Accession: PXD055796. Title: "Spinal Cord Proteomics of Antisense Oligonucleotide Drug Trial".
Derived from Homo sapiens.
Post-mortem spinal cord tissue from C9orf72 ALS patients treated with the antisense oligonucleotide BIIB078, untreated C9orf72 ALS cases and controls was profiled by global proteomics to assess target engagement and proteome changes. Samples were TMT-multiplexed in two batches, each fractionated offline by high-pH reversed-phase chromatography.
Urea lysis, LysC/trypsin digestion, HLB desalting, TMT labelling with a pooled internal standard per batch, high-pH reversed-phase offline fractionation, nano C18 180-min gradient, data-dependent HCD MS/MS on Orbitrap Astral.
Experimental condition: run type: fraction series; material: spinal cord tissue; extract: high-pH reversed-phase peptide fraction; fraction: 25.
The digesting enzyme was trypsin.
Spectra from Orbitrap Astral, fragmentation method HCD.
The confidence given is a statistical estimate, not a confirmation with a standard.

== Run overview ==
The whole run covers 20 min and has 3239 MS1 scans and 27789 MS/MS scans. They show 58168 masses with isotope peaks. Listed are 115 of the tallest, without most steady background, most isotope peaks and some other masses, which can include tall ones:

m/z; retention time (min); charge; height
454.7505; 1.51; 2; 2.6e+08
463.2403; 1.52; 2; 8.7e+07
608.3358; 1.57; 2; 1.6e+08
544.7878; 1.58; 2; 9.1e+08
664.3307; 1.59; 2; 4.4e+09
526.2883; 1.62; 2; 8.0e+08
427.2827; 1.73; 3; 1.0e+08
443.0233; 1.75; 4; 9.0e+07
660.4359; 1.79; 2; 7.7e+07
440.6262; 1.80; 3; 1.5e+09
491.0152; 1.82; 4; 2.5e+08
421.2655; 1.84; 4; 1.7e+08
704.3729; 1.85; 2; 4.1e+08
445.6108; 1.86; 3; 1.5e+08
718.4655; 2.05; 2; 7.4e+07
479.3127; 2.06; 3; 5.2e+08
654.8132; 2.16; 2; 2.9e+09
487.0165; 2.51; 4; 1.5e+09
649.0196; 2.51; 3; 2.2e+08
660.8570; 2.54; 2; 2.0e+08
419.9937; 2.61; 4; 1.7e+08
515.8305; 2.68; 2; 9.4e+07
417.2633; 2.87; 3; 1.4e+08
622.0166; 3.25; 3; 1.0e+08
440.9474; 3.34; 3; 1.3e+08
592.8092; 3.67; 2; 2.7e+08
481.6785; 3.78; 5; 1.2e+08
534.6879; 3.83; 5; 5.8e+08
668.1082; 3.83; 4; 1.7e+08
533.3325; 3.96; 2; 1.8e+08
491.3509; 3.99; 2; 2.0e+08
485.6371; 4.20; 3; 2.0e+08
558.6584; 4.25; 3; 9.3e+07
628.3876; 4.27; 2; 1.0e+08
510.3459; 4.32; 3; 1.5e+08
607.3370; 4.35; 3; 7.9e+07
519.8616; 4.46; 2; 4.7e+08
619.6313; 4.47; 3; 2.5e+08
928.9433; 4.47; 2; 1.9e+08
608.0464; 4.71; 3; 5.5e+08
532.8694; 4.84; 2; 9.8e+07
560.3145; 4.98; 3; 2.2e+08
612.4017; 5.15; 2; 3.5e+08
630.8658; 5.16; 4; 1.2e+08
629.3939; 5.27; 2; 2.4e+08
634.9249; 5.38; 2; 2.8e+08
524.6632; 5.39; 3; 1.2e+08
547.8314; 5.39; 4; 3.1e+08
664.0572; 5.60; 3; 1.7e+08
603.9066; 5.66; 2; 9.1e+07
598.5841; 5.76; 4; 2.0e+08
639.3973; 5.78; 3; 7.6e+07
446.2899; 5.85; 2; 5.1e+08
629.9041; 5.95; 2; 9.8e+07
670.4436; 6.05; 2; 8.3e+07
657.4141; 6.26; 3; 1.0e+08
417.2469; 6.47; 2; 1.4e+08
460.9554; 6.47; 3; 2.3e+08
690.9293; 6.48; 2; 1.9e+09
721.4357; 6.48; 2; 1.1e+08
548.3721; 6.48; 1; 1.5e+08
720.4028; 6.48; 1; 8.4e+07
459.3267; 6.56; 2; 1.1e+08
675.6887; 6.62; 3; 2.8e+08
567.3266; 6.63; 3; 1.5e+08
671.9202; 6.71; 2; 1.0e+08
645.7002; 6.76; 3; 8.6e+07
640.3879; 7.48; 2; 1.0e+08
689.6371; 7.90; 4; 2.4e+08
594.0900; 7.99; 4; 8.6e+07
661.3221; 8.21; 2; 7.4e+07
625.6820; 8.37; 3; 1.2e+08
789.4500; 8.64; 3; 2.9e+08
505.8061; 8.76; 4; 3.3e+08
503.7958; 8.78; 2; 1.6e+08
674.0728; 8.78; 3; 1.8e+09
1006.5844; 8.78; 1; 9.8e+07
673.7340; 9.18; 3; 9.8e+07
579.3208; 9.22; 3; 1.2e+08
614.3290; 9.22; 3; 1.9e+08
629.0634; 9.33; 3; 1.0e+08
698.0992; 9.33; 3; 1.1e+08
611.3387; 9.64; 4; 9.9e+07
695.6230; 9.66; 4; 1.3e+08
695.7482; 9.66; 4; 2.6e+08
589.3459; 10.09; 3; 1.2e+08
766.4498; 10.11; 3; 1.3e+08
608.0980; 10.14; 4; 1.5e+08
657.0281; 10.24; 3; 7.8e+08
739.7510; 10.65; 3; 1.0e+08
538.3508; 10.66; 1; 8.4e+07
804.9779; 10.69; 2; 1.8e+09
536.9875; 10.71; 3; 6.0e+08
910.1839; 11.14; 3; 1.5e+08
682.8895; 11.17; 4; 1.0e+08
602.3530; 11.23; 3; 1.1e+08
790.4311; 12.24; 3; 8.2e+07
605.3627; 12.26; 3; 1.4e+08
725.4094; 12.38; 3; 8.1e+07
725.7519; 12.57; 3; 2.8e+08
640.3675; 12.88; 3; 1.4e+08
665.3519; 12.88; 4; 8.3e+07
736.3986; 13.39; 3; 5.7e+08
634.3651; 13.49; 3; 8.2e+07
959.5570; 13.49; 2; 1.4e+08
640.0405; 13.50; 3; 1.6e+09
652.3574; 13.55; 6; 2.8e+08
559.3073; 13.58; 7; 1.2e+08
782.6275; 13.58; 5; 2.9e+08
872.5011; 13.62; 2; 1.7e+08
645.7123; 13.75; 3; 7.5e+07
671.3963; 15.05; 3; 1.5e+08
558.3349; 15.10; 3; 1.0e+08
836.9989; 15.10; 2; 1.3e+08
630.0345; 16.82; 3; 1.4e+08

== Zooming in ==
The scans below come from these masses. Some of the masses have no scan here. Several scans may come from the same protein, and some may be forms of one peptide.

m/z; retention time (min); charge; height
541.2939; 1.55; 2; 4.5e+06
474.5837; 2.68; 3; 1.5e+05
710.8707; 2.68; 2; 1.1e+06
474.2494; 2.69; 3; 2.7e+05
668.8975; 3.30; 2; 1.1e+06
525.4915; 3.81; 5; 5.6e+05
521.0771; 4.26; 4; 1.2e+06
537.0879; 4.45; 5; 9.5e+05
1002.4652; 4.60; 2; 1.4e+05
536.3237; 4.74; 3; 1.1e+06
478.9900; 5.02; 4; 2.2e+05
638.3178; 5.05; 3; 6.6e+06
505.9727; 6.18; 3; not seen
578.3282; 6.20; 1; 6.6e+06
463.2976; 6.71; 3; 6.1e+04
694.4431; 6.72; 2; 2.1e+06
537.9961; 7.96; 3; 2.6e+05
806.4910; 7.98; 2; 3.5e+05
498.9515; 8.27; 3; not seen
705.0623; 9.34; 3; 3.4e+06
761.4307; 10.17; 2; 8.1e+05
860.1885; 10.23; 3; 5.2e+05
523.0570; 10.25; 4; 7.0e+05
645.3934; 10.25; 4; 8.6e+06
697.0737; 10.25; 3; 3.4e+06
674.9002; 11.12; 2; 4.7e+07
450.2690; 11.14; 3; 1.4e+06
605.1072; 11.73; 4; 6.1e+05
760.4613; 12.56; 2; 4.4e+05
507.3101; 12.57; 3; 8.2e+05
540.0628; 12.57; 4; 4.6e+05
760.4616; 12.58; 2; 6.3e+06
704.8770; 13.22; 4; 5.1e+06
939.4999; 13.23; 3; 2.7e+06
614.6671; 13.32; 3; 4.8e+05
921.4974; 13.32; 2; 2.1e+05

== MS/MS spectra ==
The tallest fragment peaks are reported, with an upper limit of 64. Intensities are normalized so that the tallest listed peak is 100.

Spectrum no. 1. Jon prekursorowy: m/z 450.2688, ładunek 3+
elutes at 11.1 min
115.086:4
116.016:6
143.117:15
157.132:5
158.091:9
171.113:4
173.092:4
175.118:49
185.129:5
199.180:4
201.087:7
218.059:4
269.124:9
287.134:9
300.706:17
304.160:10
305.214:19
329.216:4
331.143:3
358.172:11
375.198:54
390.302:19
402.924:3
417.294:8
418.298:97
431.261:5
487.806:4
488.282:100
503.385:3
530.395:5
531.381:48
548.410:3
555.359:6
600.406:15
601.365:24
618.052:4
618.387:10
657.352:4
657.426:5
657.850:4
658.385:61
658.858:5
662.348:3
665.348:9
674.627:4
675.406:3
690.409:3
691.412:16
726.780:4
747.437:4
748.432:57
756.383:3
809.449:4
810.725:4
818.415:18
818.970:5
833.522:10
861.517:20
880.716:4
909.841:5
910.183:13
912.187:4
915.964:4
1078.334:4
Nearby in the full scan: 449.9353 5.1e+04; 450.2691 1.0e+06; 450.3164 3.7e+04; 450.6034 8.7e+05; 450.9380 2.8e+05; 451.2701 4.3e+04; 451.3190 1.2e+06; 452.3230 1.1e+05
Peaks accounted for:
y1 +R: 175.118
y2 +E: 304.160
y3 +A: 375.198
y4 +L: 488.282
y5 +L: 601.365
y6 +G: 658.385
y7 +C(+57.02): 818.415
b1 +(+304.21)-L: 418.298
b2 +L: 531.381
b3 +C(+57.02): 691.412
b4 +G: 748.432
b5 +L: 861.517
y1-NH3: 158.091
y2-NH3: 287.134
y3-NH3: 358.172
a1: 390.302
a2: 503.385
a5: 833.522
internal GL-CO: 143.117
internal LA-CO: 157.132
internal GL: 171.113
internal AE-CO: 173.092
internal LA: 185.129
internal AE: 201.087
internal C(+57.02)G: 218.059
internal LC(+57.02)G: 331.143
tag ion: 305.214
What it could be:
- (+304.21)-LLC(+57.02)GLLAER [99%]
Protein: Macrophage migration inhibitory factor (MIF, P14174)

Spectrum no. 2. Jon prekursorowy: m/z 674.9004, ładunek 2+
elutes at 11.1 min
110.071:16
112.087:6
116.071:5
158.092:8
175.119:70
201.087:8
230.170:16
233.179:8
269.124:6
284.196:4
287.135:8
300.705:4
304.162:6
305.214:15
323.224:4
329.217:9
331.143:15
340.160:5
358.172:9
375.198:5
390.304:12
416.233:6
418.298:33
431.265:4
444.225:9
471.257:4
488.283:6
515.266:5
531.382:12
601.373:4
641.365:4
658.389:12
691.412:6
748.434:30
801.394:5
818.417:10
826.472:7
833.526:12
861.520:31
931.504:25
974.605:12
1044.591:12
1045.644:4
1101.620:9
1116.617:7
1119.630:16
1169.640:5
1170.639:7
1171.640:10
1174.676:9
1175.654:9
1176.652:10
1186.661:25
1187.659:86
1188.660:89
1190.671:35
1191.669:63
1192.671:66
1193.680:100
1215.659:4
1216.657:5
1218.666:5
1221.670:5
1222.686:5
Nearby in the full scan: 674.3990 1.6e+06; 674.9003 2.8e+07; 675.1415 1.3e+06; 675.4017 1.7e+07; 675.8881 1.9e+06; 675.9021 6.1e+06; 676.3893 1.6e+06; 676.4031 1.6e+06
The same neutral mass as scan 1, in a different charge state and at about the same time. Shared peaks include that scan's b5, y1, y2, y3, y4, y5, y6 and y7.
Peaks accounted for:
y1 +R: 175.119
y2 +E: 304.162
y3 +A: 375.198
y4 +L: 488.283
y5 +L: 601.373
y6 +G: 658.389
y7 +C(+57.02): 818.417
y8 +L: 931.504
b1 +(+304.21)-L: 418.298
b2 +L: 531.382
b3 +C(+57.02): 691.412
b4 +G: 748.434
b5 +L: 861.520
b6 +L: 974.605
b7 +A: 1045.644
b8 +E: 1174.676
y1-NH3: 158.092
y2-NH3: 287.135
y3-NH3: 358.172
y4-NH3: 471.257
y6-NH3: 641.365
y7-NH3: 801.394
a1: 390.304
a5: 833.526
internal GLL: 284.196
internal LC(+57.02)G: 331.143
internal LC(+57.02)GL: 444.225
imm(R-NH3): 112.087
tag ion: 305.214
What it could be:
- (+304.21)-LLC(+57.02)GLLAER [99%]
Protein: Macrophage migration inhibitory factor (MIF, P14174)

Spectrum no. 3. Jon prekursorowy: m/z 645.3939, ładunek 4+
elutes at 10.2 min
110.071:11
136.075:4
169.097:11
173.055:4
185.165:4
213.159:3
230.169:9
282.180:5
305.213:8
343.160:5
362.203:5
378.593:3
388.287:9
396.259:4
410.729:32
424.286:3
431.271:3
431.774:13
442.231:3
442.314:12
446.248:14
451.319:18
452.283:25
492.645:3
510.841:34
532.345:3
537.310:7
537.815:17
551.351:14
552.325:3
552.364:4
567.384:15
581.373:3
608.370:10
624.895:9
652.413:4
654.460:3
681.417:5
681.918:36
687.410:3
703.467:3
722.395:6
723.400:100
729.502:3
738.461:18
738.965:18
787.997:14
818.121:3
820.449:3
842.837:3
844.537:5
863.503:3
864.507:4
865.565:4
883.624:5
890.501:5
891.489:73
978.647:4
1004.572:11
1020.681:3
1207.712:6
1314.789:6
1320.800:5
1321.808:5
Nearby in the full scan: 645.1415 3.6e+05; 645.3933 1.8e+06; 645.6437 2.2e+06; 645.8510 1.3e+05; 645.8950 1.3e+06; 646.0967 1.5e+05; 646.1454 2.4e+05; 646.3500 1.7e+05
Peaks accounted for:
y1 +K(+304.21): 451.319
y2 +K(+304.21): 883.624
y2++: 442.314
y3 +H: 1020.681
y3++: 510.841
y4++ +I: 567.384
y4+++: 378.593
y5++ +D: 624.895
y6++ +N: 681.918
y7++ +L: 738.461
y7+++: 492.645
y8++ +V: 787.997
y9++ +L: 844.537
b1 +(+304.21)-F: 452.283
b2 +V: 551.351
b3 +G: 608.370
b4 +D: 723.400
b5 +P: 820.449
b6 +A: 891.489
b7 +L: 1004.572
a1: 424.286
internal PA: 169.097
internal GD: 173.055
internal LV-CO: 185.165
internal LV: 213.159
internal PAL: 282.180
internal LND: 343.160
internal VLND: 442.231
imm(H): 110.071
tag ion: 305.213
y7++ 13C: 738.965
What it could be:
- (+304.21)-FVGDPALVLNDIHK(+304.21)K(+304.21) [99%]
Protein: Dystroglycan 1 (DAG1, Q14118)

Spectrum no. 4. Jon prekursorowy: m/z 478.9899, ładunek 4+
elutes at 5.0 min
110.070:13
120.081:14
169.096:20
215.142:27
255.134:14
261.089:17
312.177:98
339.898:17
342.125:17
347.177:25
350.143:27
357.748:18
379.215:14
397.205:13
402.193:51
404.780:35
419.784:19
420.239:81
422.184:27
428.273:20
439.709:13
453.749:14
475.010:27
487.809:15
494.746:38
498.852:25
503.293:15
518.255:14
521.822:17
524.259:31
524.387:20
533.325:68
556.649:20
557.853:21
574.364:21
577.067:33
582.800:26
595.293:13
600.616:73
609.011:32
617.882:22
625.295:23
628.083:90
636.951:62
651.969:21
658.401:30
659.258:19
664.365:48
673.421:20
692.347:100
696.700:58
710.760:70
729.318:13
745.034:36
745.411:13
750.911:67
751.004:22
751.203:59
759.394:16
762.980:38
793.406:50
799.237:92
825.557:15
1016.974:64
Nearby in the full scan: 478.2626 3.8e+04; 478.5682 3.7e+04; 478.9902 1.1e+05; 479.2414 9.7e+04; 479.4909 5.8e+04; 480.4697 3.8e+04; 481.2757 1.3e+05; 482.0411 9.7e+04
Peaks accounted for:
y2 +HR: 312.177
y4 +PD: 524.259
y5 +A: 595.293
y6 +P: 692.347
y8++ +GE: 439.709
y11++ +EIE: 625.295
b1 +(+304.21)-D: 420.239
b2 +I: 533.325
b3 +M: 664.365
b4 +E: 793.406
y7-H2O++: 402.193
internal PDH: 350.143
imm(H): 110.070
What it could be:
- (+304.21)-DIMEIEGEPAPDHR [99%]
Protein: Microtubule-actin cross-linking factor 1, isoforms 1/2/3/4/5 (MACF1, Q9UPN3)

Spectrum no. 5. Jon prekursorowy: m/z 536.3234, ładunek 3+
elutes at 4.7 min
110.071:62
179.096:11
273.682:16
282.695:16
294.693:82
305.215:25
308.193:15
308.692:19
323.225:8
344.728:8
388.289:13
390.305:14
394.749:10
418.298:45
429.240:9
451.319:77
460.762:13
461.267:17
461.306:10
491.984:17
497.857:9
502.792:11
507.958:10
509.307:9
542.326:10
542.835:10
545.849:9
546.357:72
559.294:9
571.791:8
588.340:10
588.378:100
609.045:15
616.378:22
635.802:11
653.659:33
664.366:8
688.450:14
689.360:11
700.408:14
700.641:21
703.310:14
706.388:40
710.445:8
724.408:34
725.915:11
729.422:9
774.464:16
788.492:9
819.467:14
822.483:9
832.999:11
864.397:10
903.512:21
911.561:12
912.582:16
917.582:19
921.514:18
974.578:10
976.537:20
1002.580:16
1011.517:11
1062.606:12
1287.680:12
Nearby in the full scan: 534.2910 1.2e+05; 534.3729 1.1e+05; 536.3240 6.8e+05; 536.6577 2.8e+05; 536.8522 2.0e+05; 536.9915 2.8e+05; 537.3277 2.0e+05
Peaks accounted for:
y1 +K(+304.21): 451.319
y2 +H: 588.378
y2++: 294.693
y4 +TV: 788.492
y4++: 394.749
b1 +(+304.21)-I: 418.298
b2 +Q: 546.357
b3 +C(+57.02): 706.388
b4 +L: 819.467
b3-NH3: 689.360
a1: 390.305
imm(H): 110.071
tag ion: 305.215
What it could be:
- (+304.21)-IQC(+57.02)LTVHK(+304.21) [99%]
Protein: WD repeat-containing protein 1 (WDR1, O75083)

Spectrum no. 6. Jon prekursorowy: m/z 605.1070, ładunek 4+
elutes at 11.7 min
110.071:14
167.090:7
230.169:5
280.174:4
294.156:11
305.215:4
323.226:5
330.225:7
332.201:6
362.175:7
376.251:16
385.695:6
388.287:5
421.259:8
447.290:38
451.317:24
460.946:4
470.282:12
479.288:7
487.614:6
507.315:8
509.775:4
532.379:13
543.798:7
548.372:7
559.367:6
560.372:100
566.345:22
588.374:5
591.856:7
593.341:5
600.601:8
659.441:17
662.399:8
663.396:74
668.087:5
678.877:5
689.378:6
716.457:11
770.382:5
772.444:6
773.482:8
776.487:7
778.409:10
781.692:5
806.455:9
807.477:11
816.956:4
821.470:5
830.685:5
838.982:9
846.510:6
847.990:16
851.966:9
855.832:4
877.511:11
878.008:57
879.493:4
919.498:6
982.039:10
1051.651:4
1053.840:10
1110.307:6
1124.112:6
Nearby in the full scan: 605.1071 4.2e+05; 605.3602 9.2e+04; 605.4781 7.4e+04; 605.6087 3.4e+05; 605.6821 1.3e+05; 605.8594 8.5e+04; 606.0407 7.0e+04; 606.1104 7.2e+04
Peaks accounted for:
y1 +K(+304.21): 451.317
y2 +D: 566.345
y3 +P: 663.396
y3++: 332.201
y4 +L: 776.487
y8++: 591.856
y11++ +TM(+15.99)I: 772.444
b1 +(+304.21)-A: 376.251
b2 +A: 447.290
b3 +L: 560.372
b4 +V: 659.441
b5 +G: 716.457
b6 +G: 773.482
b14++: 821.470
b15++ +L: 878.008
a3: 532.379
parent-H2O++++: 600.601
internal GHV: 294.156
internal TM(+15.99)I: 362.175
imm(H): 110.071
tag ion: 305.215
What it could be:
- (+304.21)-AALVGGTTM(+15.99)IIGHVLPDK(+304.21) [99%]
Protein: Dihydropyrimidinase-related protein 5 (DPYSL5, Q9BPU6)

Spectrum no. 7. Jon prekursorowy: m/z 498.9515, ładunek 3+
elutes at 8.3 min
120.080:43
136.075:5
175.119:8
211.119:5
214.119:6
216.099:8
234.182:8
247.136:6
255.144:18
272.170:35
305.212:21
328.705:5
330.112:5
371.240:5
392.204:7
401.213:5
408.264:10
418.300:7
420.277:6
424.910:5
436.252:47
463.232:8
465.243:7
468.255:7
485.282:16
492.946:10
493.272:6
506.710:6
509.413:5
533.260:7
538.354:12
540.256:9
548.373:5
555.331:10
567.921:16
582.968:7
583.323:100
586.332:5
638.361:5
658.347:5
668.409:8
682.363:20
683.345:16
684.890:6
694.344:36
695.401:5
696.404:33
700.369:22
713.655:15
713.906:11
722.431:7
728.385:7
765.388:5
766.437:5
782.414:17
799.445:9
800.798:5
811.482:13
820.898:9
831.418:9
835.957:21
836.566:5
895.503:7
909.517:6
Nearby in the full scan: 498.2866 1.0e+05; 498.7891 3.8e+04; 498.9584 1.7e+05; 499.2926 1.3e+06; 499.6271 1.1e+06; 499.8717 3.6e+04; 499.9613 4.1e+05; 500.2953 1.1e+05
Peaks accounted for:
y1 +R: 175.119
y2 +P: 272.170
y3 +V: 371.240
y4 +N: 485.282
y5 +T: 586.332
y6 +N: 700.369
y7 +V: 799.445
b1 +(+304.21)-M: 436.252
b2 +F: 583.323
b3 +I: 696.404
b5 +VN: 909.517
y2-NH3: 255.144
y4-NH3: 468.255
y6-H2O: 682.363
y6-NH3: 683.345
y7-NH3: 782.414
y8-NH3: 895.503
a1: 408.264
a2: 555.331
a3: 668.409
parent-H2O+++: 492.946
parent-NH3+++: 493.272
internal VN: 214.119
internal NT: 216.099
imm(F): 120.080
tag ion: 305.212
What it could be:
- (+304.21)-MFIVNTNVPR [99%]
Protein: Macrophage migration inhibitory factor (MIF, P14174)

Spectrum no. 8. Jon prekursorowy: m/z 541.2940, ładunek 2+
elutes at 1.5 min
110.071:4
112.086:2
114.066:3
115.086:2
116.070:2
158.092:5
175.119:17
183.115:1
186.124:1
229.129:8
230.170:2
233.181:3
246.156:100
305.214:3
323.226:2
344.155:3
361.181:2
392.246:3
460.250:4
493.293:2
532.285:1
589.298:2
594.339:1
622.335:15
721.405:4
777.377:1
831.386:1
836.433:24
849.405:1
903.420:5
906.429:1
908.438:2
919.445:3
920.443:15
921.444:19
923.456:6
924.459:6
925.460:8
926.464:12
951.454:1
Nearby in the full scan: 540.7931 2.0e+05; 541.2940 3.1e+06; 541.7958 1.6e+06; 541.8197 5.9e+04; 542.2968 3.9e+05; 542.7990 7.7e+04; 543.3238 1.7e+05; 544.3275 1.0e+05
Peaks accounted for:
y1 +R: 175.119
y2 +A: 246.156
y3 +D: 361.181
y5 +DL: 589.298
b1 +(+304.21)-S: 392.246
b2 +T: 493.293
b4 +DL: 721.405
b5 +D: 836.433
y1-NH3: 158.092
y2-NH3: 229.129
y3-NH3: 344.155
parent-H2O++: 532.285
imm(R-NH3): 112.086
tag ion: 305.214
What it could be:
- (+304.21)-STDLDAR [95%]
Protein: Neurogenic locus notch homolog protein 3 (NOTCH3, Q9UM47)

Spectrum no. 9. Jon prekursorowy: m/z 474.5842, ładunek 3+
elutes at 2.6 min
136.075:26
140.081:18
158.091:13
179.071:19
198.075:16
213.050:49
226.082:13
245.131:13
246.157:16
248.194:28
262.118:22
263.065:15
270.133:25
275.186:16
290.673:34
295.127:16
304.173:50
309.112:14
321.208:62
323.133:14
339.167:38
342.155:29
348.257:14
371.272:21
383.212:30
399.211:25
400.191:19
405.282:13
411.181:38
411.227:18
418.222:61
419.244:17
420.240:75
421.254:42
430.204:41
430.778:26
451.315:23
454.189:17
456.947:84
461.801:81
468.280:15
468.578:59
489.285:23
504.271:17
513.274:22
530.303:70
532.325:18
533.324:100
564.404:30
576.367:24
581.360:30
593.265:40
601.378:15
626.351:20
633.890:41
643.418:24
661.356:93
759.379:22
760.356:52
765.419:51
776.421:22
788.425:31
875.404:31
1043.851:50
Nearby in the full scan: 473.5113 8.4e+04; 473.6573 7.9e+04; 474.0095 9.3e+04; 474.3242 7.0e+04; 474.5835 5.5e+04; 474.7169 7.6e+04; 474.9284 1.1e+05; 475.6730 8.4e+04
Peaks accounted for:
y4: 530.303
y6 +DD: 760.356
b1 +(+304.21)-D: 420.240
b2 +L: 533.324
y1-NH3: 158.091
y3-H2O: 399.211
y3-NH3: 400.191
y4-NH3: 513.274
b4-NH3: 759.379
parent-NH3+++: 468.578
What it could be:
- (+304.21)-DLQDDIQNR selected as M+1 [99%]
Protein: Microtubule-actin cross-linking factor 1, isoforms 1/2/3/4/5 (MACF1, Q9UPN3)

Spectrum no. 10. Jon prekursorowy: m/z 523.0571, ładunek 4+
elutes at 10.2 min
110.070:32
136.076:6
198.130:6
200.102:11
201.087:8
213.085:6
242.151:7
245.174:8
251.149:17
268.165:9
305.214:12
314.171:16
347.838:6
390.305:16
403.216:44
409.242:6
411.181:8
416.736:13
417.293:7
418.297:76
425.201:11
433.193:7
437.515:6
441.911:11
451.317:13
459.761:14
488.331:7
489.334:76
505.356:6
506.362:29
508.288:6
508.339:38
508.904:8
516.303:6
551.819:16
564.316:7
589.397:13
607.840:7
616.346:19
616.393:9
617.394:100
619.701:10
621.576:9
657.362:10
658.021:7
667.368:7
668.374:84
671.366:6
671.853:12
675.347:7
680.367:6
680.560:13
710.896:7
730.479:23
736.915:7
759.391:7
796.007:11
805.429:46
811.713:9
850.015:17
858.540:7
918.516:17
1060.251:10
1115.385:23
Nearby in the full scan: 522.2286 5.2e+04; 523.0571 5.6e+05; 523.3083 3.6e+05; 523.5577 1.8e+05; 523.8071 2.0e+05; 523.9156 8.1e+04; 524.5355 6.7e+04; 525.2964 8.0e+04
Peaks accounted for:
y1 +K(+304.21): 451.317
y2 +G: 508.339
y3 +C(+57.02): 668.374
y4 +H: 805.429
y4++: 403.216
y5 +L: 918.516
y5++: 459.761
y6++ +L: 516.303
y7++ +A: 551.819
y8++ +E: 616.346
y9++ +Q: 680.367
y10++ +L: 736.915
b1 +(+304.21)-I: 418.297
b2 +A: 489.334
b3 +Q: 617.394
b4 +L: 730.479
b5 +Q: 858.540
y9-H2O++: 671.366
y9-NH3++: 671.853
a1: 390.305
a3: 589.397
internal AQ: 200.102
internal EA: 201.087
internal QL: 242.151
internal LH: 251.149
internal EAL: 314.171
internal LHC(+57.02): 411.181
imm(H): 110.070
tag ion: 305.214
What it could be:
- (+304.21)-IAQLQEALLHC(+57.02)GK(+304.21) [99%]
Protein: Microtubule-actin cross-linking factor 1, isoforms 1/2/3/4/5 (MACF1, Q9UPN3)

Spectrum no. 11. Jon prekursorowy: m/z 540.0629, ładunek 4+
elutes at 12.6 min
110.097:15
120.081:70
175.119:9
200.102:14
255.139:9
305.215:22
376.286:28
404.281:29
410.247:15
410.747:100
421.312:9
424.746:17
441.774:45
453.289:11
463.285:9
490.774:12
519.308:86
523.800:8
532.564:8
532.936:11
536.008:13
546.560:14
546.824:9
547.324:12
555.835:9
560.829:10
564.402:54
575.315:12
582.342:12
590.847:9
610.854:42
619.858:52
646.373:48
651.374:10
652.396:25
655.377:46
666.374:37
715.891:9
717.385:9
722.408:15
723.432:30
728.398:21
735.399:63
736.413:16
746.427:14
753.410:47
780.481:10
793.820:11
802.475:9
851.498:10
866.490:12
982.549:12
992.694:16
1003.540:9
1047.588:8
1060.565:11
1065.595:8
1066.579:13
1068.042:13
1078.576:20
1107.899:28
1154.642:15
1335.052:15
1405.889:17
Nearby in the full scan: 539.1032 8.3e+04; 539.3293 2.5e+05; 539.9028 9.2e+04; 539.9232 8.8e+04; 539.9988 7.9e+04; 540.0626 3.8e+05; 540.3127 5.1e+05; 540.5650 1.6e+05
Peaks accounted for: no assignments
What it could be: unassigned

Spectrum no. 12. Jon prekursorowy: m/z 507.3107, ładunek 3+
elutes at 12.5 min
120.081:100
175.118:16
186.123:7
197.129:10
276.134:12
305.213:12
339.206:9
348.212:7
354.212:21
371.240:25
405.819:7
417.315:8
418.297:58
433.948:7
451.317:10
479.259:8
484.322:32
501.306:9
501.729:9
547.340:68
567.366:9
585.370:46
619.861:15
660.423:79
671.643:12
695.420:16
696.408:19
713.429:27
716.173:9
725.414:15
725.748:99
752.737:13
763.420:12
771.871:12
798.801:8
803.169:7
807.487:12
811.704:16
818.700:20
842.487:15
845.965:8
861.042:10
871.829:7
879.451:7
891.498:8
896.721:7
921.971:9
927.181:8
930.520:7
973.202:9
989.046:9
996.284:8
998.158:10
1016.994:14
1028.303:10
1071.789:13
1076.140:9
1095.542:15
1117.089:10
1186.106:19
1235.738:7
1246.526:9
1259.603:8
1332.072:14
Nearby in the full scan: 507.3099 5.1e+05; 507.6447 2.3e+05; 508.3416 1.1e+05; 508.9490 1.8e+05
Peaks accounted for:
y1 +R: 175.118
y3 +PV: 371.240
y3++: 186.123
y4 +L: 484.322
y5 +T: 585.370
y6 +Q: 713.429
b1 +(+304.21)-I: 418.297
b2 +E: 547.340
b3 +I: 660.423
b4 +F: 807.487
y3-NH3: 354.212
y5-H2O: 567.366
y6-H2O: 695.420
y6-NH3: 696.408
y6-H2O++: 348.212
y7-H2O: 842.487
parent-H2O+++: 501.306
internal PV: 197.129
internal FQ: 276.134
imm(F): 120.081
tag ion: 305.213
What it could be:
- (+304.21)-IEIFQTLPVR [99%]
Protein: Neural cell adhesion molecule 2 (NCAM2, O15394)

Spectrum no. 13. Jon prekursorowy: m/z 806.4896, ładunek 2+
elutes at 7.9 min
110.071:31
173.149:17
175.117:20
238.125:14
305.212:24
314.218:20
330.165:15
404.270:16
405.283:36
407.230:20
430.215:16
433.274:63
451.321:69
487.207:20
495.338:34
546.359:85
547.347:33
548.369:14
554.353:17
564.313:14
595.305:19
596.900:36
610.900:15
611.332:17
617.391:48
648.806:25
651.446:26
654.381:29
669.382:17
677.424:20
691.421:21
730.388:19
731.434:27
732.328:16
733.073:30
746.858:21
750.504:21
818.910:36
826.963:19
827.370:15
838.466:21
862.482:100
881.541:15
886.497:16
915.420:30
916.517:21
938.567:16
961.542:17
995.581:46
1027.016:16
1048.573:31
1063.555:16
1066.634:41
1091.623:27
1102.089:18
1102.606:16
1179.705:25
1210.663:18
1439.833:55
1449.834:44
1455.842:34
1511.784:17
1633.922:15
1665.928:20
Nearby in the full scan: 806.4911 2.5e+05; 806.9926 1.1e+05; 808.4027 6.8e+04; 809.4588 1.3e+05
Peaks accounted for:
y1 +K(+304.21): 451.321
y3 +SL: 651.446
y4 +V: 750.504
y5 +M: 881.541
y6 +G: 938.567
y7 +G: 995.581
y8 +A: 1066.634
y9 +L: 1179.705
b1 +(+304.21)-Q: 433.274
b2 +L: 546.359
b3 +A: 617.391
b5 +GG: 731.434
b6 +M: 862.482
b7 +V: 961.542
b8 +S: 1048.573
a1: 405.283
tag ion: 305.212
What it could be:
- (+304.21)-QLAGGMVSLK(+304.21) [99%]
Protein: Microtubule-actin cross-linking factor 1, isoforms 1/2/3/4/5 (MACF1, Q9UPN3)

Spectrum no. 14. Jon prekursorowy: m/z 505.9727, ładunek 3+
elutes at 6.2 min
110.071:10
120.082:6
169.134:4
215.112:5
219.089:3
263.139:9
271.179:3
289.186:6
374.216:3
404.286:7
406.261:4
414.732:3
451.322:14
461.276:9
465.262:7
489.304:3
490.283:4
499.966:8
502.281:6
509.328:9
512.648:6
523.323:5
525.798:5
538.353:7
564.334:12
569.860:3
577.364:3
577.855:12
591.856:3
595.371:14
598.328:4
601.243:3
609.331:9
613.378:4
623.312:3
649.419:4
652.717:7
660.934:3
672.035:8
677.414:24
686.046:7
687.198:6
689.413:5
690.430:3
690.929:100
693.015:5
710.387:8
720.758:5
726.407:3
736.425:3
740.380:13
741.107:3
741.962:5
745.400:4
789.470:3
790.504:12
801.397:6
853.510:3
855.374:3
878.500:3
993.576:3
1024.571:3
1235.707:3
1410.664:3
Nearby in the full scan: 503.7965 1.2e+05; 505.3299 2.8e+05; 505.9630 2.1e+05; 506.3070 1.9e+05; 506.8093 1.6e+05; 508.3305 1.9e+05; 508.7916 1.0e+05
Peaks accounted for:
y1 +K(+304.21): 451.322
y2 +S: 538.353
y3 +G: 595.371
y4 +M: 726.407
b1 +(+304.21)-T: 406.261
b3 +TG: 564.334
b4 +I: 677.414
b5 +L: 790.504
y3-H2O: 577.364
y3-H2O++: 289.186
b2-H2O: 489.304
a4: 649.419
parent-H2O+++: 499.966
What it could be:
- (+304.21)-TTGILMGSK(+304.21) [99%]
Protein: Endosome/lysosome-associated apoptosis and autophagy regulator family member 2 (ELAPOR2, A8MWY0)

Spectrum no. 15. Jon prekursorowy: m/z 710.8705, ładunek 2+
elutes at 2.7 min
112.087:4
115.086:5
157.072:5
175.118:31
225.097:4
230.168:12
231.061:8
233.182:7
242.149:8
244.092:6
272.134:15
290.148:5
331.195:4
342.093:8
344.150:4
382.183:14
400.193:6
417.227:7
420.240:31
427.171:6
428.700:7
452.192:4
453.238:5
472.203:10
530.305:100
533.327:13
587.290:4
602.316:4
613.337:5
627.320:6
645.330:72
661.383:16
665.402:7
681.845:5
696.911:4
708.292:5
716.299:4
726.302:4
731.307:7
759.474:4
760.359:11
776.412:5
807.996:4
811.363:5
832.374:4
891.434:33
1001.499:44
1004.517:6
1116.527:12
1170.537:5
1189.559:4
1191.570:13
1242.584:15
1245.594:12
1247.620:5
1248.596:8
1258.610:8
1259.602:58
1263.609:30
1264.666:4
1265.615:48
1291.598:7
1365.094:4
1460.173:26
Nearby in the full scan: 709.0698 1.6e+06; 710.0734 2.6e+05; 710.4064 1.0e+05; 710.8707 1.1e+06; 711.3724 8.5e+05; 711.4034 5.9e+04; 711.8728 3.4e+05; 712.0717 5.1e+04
Peaks accounted for:
y1 +R: 175.118
y3 +QN: 417.227
y4 +I: 530.305
y5 +D: 645.330
y6 +D: 760.359
y8 +LQ: 1001.499
b1 +(+304.21)-D: 420.240
b2 +L: 533.327
b3 +Q: 661.383
b4 +D: 776.412
b5 +D: 891.434
b6 +I: 1004.517
y2-NH3: 272.134
y3-NH3: 400.193
y5-H2O: 627.320
internal DD: 231.061
internal LQ: 242.149
internal QD: 244.092
internal LQDD: 472.203
imm(R-NH3): 112.087
What it could be:
- (+304.21)-DLQDDIQNR [99%]
Protein: Microtubule-actin cross-linking factor 1, isoforms 1/2/3/4/5 (MACF1, Q9UPN3)

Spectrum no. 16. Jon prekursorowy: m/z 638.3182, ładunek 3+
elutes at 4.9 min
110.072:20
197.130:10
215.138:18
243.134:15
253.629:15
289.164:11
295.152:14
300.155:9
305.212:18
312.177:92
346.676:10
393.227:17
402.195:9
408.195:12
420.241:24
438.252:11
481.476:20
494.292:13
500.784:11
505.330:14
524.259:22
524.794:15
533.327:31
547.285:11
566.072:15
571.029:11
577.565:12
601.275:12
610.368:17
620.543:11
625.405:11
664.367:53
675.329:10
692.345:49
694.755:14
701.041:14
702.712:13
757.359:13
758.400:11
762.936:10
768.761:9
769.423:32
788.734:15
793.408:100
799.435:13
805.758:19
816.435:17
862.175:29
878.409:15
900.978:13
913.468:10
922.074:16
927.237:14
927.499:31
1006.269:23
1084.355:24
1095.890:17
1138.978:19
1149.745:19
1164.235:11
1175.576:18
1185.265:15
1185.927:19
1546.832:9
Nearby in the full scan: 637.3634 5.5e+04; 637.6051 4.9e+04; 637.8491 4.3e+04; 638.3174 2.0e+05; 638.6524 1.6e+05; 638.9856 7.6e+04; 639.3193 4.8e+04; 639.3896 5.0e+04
The same neutral mass as scan 4, at another charge and at about the same time. The peaks in common include that scan's b1, b2, b3, b4, y2, y4 and y6.
Peaks accounted for:
y2 +HR: 312.177
y4 +PD: 524.259
y6 +PA: 692.345
y6++: 346.676
y8 +GE: 878.409
b1 +(+304.21)-D: 420.241
b2 +I: 533.327
b3 +M: 664.367
b4 +E: 793.408
y2-NH3: 295.152
y4-H2O++: 253.629
y6-NH3: 675.329
y7-H2O++: 402.195
a2: 505.330
internal IEG: 300.155
imm(H): 110.072
tag ion: 305.212
What it could be:
- (+304.21)-DIMEIEGEPAPDHR [99%]
Protein: Microtubule-actin cross-linking factor 1, isoforms 1/2/3/4/5 (MACF1, Q9UPN3)

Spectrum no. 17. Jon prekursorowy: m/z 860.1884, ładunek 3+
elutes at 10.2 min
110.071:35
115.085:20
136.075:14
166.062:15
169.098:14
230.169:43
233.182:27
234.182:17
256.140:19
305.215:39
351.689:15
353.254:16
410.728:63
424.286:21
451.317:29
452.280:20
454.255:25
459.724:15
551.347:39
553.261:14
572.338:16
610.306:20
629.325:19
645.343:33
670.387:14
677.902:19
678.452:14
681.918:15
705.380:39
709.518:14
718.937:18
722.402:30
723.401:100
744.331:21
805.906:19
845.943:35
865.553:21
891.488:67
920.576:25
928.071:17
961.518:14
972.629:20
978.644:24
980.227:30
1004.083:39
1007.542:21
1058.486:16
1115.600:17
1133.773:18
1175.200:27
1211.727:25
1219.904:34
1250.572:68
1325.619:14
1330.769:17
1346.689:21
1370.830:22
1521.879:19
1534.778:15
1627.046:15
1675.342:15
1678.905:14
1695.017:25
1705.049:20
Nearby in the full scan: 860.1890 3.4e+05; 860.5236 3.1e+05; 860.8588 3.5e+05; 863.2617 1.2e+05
Same neutral mass as scan 3, at another charge and at about the same time. Recurring here: scan 3's b1, b2, b4, b6, y1 and y6++.
Peaks accounted for:
y1 +K(+304.21): 451.317
y4 +IHK(+304.21): 1133.773
y6++ +ND: 681.918
b1 +(+304.21)-F: 452.280
b2 +V: 551.347
b4 +GD: 723.401
b6 +PA: 891.488
b10: 1330.769
b4-H2O: 705.380
b13-NH3: 1678.905
a1: 424.286
imm(H): 110.071
tag ion: 305.215
What it could be:
- (+304.21)-FVGDPALVLNDIHK(+304.21)K(+304.21) [99%]
Protein: Dystroglycan 1 (DAG1, Q14118)

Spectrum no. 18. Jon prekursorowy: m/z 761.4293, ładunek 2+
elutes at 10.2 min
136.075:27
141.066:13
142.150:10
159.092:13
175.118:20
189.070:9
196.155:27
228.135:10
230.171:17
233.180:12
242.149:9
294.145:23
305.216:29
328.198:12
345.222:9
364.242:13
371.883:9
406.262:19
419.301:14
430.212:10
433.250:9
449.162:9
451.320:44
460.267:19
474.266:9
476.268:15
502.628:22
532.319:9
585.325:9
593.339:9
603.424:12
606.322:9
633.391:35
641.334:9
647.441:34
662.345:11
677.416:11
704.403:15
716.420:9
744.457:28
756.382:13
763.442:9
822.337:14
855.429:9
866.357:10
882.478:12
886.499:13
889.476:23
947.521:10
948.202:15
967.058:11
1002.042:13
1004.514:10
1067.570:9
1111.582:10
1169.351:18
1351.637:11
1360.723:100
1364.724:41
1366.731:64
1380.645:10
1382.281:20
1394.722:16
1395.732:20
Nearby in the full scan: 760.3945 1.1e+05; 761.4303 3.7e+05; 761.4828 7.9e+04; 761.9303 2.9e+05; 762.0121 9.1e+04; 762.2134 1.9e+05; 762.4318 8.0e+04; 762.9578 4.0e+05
Peaks accounted for:
y1 +R: 175.118
y3 +GI: 345.222
y4 +M: 476.268
y7 +QWV: 889.476
b1 +(+304.21)-T: 406.262
b3 +LN: 633.391
b5 +QW: 947.521
y3-NH3: 328.198
imm(W): 159.092
tag ion: 305.216
What it could be:
- (+304.21)-TLNQWVMGIR [90%]
Protein: Amyloid beta A4 precursor protein-binding family B member 1-interacting protein (APBB1IP, Q7Z5R6)

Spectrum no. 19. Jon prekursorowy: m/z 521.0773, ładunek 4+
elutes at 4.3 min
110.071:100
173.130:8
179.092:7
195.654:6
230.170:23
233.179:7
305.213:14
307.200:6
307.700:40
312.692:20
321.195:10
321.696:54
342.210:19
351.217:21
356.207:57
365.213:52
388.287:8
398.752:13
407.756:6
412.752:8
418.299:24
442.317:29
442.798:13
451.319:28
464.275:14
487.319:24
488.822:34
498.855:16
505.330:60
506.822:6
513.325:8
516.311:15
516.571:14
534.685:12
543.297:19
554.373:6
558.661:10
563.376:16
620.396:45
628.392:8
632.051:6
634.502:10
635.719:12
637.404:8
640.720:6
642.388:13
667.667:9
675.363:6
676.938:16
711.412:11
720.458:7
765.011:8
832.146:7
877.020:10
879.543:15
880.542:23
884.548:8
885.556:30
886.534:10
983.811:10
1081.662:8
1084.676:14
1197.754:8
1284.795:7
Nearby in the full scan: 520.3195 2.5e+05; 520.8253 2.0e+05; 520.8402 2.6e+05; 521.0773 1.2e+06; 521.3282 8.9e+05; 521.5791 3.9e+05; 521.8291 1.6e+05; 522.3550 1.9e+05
Peaks accounted for:
y1 +K(+304.21): 451.319
y2++ +K(+304.21): 442.317
y3++ +L: 498.855
y4++ +E: 563.376
y5++ +N: 620.396
y6++ +L: 676.938
y7++ +S: 720.458
b1 +(+304.21)-I: 418.299
b2 +S: 505.330
b3 +H: 642.388
b3++: 321.696
b4++ +S: 365.213
b7++ +LNE: 543.297
y4-H2O++: 554.373
b2-H2O: 487.319
b3-H2O++: 312.692
b4-H2O: 711.412
b4-H2O++: 356.207
b5-H2O++: 412.752
parent-H2O++++: 516.571
imm(H): 110.071
tag ion: 305.213
What it could be:
- (+304.21)-ISHSLNELK(+304.21)K(+304.21) [99%]
Protein: Alpha-catulin (CTNNAL1, Q9UBT7)

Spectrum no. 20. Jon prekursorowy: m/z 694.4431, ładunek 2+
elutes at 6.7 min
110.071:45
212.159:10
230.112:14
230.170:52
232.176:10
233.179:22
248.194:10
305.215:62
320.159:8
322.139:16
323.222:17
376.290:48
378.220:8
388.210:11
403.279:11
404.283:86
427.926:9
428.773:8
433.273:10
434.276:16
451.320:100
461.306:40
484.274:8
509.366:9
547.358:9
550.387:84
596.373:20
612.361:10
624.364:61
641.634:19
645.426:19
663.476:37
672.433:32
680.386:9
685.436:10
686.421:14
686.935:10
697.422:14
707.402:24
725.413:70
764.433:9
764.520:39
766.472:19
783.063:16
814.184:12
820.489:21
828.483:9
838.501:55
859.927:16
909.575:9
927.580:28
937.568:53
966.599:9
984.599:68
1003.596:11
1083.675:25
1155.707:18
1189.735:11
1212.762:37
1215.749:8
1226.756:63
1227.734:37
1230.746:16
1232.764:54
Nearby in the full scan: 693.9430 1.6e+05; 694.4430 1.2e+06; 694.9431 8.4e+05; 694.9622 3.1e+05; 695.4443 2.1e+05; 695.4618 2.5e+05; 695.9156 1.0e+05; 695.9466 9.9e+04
Peaks accounted for:
y1 +K(+304.21): 451.320
y2 +V: 550.387
y3 +L: 663.476
y4 +T: 764.520
y5 +Y: 927.580
y6 +G: 984.599
b1 +(+304.21)-V: 404.283
b2 +G: 461.306
b3 +Y: 624.364
b4 +T: 725.413
b5 +L: 838.501
b6 +V: 937.568
y5-H2O: 909.575
y6-H2O: 966.599
b4-H2O: 707.402
b5-H2O: 820.489
a1: 376.290
a3: 596.373
a4: 697.422
parent-H2O++: 685.436
internal GYT: 322.139
tag ion: 305.215
What it could be:
- (+304.21)-VGYTLVK(+304.21) [99%]
Protein: Collagen alpha-6(IV) chain (COL4A6, Q14031)

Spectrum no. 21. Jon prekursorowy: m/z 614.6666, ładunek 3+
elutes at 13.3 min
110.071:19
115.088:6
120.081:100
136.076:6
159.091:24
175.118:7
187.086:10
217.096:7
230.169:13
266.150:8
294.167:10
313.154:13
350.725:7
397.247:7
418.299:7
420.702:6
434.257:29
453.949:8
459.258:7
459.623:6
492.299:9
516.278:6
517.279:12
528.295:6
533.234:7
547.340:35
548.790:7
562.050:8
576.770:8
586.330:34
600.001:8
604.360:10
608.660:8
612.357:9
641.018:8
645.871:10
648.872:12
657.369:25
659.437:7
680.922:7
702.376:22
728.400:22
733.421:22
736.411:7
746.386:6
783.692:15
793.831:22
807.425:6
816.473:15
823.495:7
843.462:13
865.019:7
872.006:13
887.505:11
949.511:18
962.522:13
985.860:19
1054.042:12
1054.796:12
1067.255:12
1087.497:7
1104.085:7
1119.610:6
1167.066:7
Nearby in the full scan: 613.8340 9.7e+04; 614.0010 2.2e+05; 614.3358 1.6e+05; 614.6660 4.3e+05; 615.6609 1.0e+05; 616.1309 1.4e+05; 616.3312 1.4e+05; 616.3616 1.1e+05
Peaks accounted for:
y1 +R: 175.118
y5: 586.330
y6 +A: 657.369
y7 +A: 728.400
b1 +(+304.21)-E: 434.257
b2 +I: 547.340
b3 +W: 733.421
b5-H2O: 949.511
parent-H2O+++: 608.660
imm(F): 120.081
imm(W): 159.091
What it could be:
- (+304.21)-EIWFSFAAPTNVR [99%]
Protein: Bridge-like lipid transfer protein family member 1 (BLTP1, Q2LD37)

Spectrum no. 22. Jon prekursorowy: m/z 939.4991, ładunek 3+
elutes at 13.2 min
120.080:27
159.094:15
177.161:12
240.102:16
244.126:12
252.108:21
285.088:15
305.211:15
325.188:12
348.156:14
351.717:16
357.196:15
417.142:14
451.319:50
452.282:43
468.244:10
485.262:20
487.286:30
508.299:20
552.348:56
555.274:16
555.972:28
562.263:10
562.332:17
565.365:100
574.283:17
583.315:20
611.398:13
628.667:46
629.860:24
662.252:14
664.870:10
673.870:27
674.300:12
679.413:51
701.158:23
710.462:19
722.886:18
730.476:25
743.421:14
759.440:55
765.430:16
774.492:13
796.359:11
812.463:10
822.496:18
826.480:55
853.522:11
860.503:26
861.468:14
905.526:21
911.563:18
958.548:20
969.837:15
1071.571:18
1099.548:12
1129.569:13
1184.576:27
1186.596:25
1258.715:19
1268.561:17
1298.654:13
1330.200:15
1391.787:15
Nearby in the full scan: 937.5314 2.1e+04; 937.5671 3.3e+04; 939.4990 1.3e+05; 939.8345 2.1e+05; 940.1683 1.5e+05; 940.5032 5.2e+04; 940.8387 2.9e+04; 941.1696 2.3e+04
Peaks accounted for:
y1 +K(+304.21): 451.319
y2 +N: 565.365
y3++ +H: 351.717
y4 +G: 759.440
y5 +T: 860.503
y6++ +I: 487.286
y9 +VGE: 1258.715
y9++: 629.860
b1 +(+304.21)-F: 452.282
b4 +GAV: 679.413
b5 +F: 826.480
y10-NH3++: 664.870
b3-H2O: 562.332
a3: 552.348
internal HN: 252.108
imm(F): 120.080
imm(W): 159.094
What it could be:
- (+304.21)-FGAVFLWDSGSSVGEITGHNK(+304.21) [99%]
Protein: WD repeat-containing protein 1 (WDR1, O75083)

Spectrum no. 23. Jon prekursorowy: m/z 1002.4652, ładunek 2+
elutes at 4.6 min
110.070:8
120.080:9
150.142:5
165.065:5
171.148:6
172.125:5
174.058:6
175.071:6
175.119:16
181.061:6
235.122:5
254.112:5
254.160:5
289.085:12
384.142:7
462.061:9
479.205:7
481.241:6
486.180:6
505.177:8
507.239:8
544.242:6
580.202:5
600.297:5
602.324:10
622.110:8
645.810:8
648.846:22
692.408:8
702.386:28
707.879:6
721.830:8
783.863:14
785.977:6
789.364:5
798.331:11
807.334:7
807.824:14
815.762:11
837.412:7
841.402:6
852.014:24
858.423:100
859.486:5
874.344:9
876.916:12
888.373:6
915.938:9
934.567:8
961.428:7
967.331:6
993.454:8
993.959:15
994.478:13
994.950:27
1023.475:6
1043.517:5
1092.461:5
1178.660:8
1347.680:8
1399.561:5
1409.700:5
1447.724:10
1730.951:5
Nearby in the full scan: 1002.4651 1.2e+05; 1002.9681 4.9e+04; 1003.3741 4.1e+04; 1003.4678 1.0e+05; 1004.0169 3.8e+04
Peaks accounted for:
y1 +R: 175.119
y6: 702.386
y9 +PED: 1043.517
y11++ +PR: 648.846
y15++: 858.423
y16++ +D: 915.938
b1 +(+42.01)-M: 174.058
b2 +D: 289.085
b5 +SFG: 580.202
b8 +QPR: 961.428
b4-H2O: 505.177
b12-NH3: 1399.561
b14-H2O++: 807.334
b14-NH3++: 807.824
parent-H2O++: 993.454
parent-NH3++: 993.959
internal PR: 254.160
imm(F): 120.080
What it could be:
- (+42.01)-MDSFGQPRPEDNQSVVR [90%]
Protein: Islet cell autoantigen 1-like protein (ICA1L, Q8NDH6)

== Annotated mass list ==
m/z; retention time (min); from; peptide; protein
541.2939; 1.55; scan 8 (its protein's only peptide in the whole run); (+304.21)-STDLDAR; NOTCH3 (rests on one peptide)
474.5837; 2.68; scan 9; (+304.21)-DLQDDIQNR selected as M+1; MACF1
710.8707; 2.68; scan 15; (+304.21)-DLQDDIQNR; MACF1
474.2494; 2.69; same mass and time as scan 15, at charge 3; (+304.21)-DLQDDIQNR; MACF1
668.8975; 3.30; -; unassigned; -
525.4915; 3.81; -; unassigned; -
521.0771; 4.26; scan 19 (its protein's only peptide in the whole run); (+304.21)-ISHSLNELK(+304.21)K(+304.21); CTNNAL1 (rests on one peptide)
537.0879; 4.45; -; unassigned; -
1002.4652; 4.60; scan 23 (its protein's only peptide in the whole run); (+42.01)-MDSFGQPRPEDNQSVVR; ICA1L (rests on one peptide)
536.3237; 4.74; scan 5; (+304.21)-IQC(+57.02)LTVHK(+304.21); WDR1
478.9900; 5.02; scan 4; (+304.21)-DIMEIEGEPAPDHR; MACF1
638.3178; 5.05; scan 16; (+304.21)-DIMEIEGEPAPDHR; MACF1
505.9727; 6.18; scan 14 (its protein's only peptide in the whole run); (+304.21)-TTGILMGSK(+304.21); ELAPOR2 (rests on one peptide)
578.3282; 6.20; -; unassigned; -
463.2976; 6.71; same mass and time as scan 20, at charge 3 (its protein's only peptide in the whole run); (+304.21)-VGYTLVK(+304.21); COL4A6 (rests on one peptide)
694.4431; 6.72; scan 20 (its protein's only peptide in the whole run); (+304.21)-VGYTLVK(+304.21); COL4A6 (rests on one peptide)
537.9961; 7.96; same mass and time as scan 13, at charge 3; (+304.21)-QLAGGMVSLK(+304.21); MACF1
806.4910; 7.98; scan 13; (+304.21)-QLAGGMVSLK(+304.21); MACF1
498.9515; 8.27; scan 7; (+304.21)-MFIVNTNVPR; MIF
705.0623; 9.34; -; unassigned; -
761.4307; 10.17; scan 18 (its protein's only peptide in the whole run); (+304.21)-TLNQWVMGIR; APBB1IP (rests on one peptide)
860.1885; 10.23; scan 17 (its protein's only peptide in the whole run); (+304.21)-FVGDPALVLNDIHK(+304.21)K(+304.21); DAG1 (rests on one peptide)
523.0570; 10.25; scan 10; (+304.21)-IAQLQEALLHC(+57.02)GK(+304.21); MACF1
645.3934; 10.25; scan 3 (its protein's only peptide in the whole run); (+304.21)-FVGDPALVLNDIHK(+304.21)K(+304.21); DAG1 (rests on one peptide)
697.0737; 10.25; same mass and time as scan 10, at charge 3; (+304.21)-IAQLQEALLHC(+57.02)GK(+304.21); MACF1
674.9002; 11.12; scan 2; (+304.21)-LLC(+57.02)GLLAER; MIF
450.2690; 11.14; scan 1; (+304.21)-LLC(+57.02)GLLAER; MIF
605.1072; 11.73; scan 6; (+304.21)-AALVGGTTM(+15.99)IIGHVLPDK(+304.21); DPYSL5
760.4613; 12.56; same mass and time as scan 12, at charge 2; (+304.21)-IEIFQTLPVR; NCAM2
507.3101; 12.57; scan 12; (+304.21)-IEIFQTLPVR; NCAM2
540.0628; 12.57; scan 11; unassigned; -
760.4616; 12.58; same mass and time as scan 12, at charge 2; (+304.21)-IEIFQTLPVR; NCAM2
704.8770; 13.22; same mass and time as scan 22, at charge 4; (+304.21)-FGAVFLWDSGSSVGEITGHNK(+304.21); WDR1
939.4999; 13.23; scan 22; (+304.21)-FGAVFLWDSGSSVGEITGHNK(+304.21); WDR1
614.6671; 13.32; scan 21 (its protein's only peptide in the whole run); (+304.21)-EIWFSFAAPTNVR; BLTP1 (rests on one peptide)
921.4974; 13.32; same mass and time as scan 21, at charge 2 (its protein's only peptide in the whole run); (+304.21)-EIWFSFAAPTNVR; BLTP1 (rests on one peptide)

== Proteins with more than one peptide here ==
- Scans 1, 2 and 7: 2 peptides of Macrophage migration inhibitory factor (MIF, P14174). These scans cover residues 3-12 and 79-87 of its 115 residues.
- Scans 4, 9, 10, 13, 15 and 16: 4 peptides of Microtubule-actin cross-linking factor 1, isoforms 1/2/3/4/5 (MACF1, Q9UPN3). These scans cover residues 1737-1746, 3661-3669, 4067-4080 and 5336-5348 of its 7388 residues.
- Scans 5 and 22: 2 peptides of WD repeat-containing protein 1 (WDR1, O75083). These scans cover residues 127-147 and 323-330 of its 606 residues.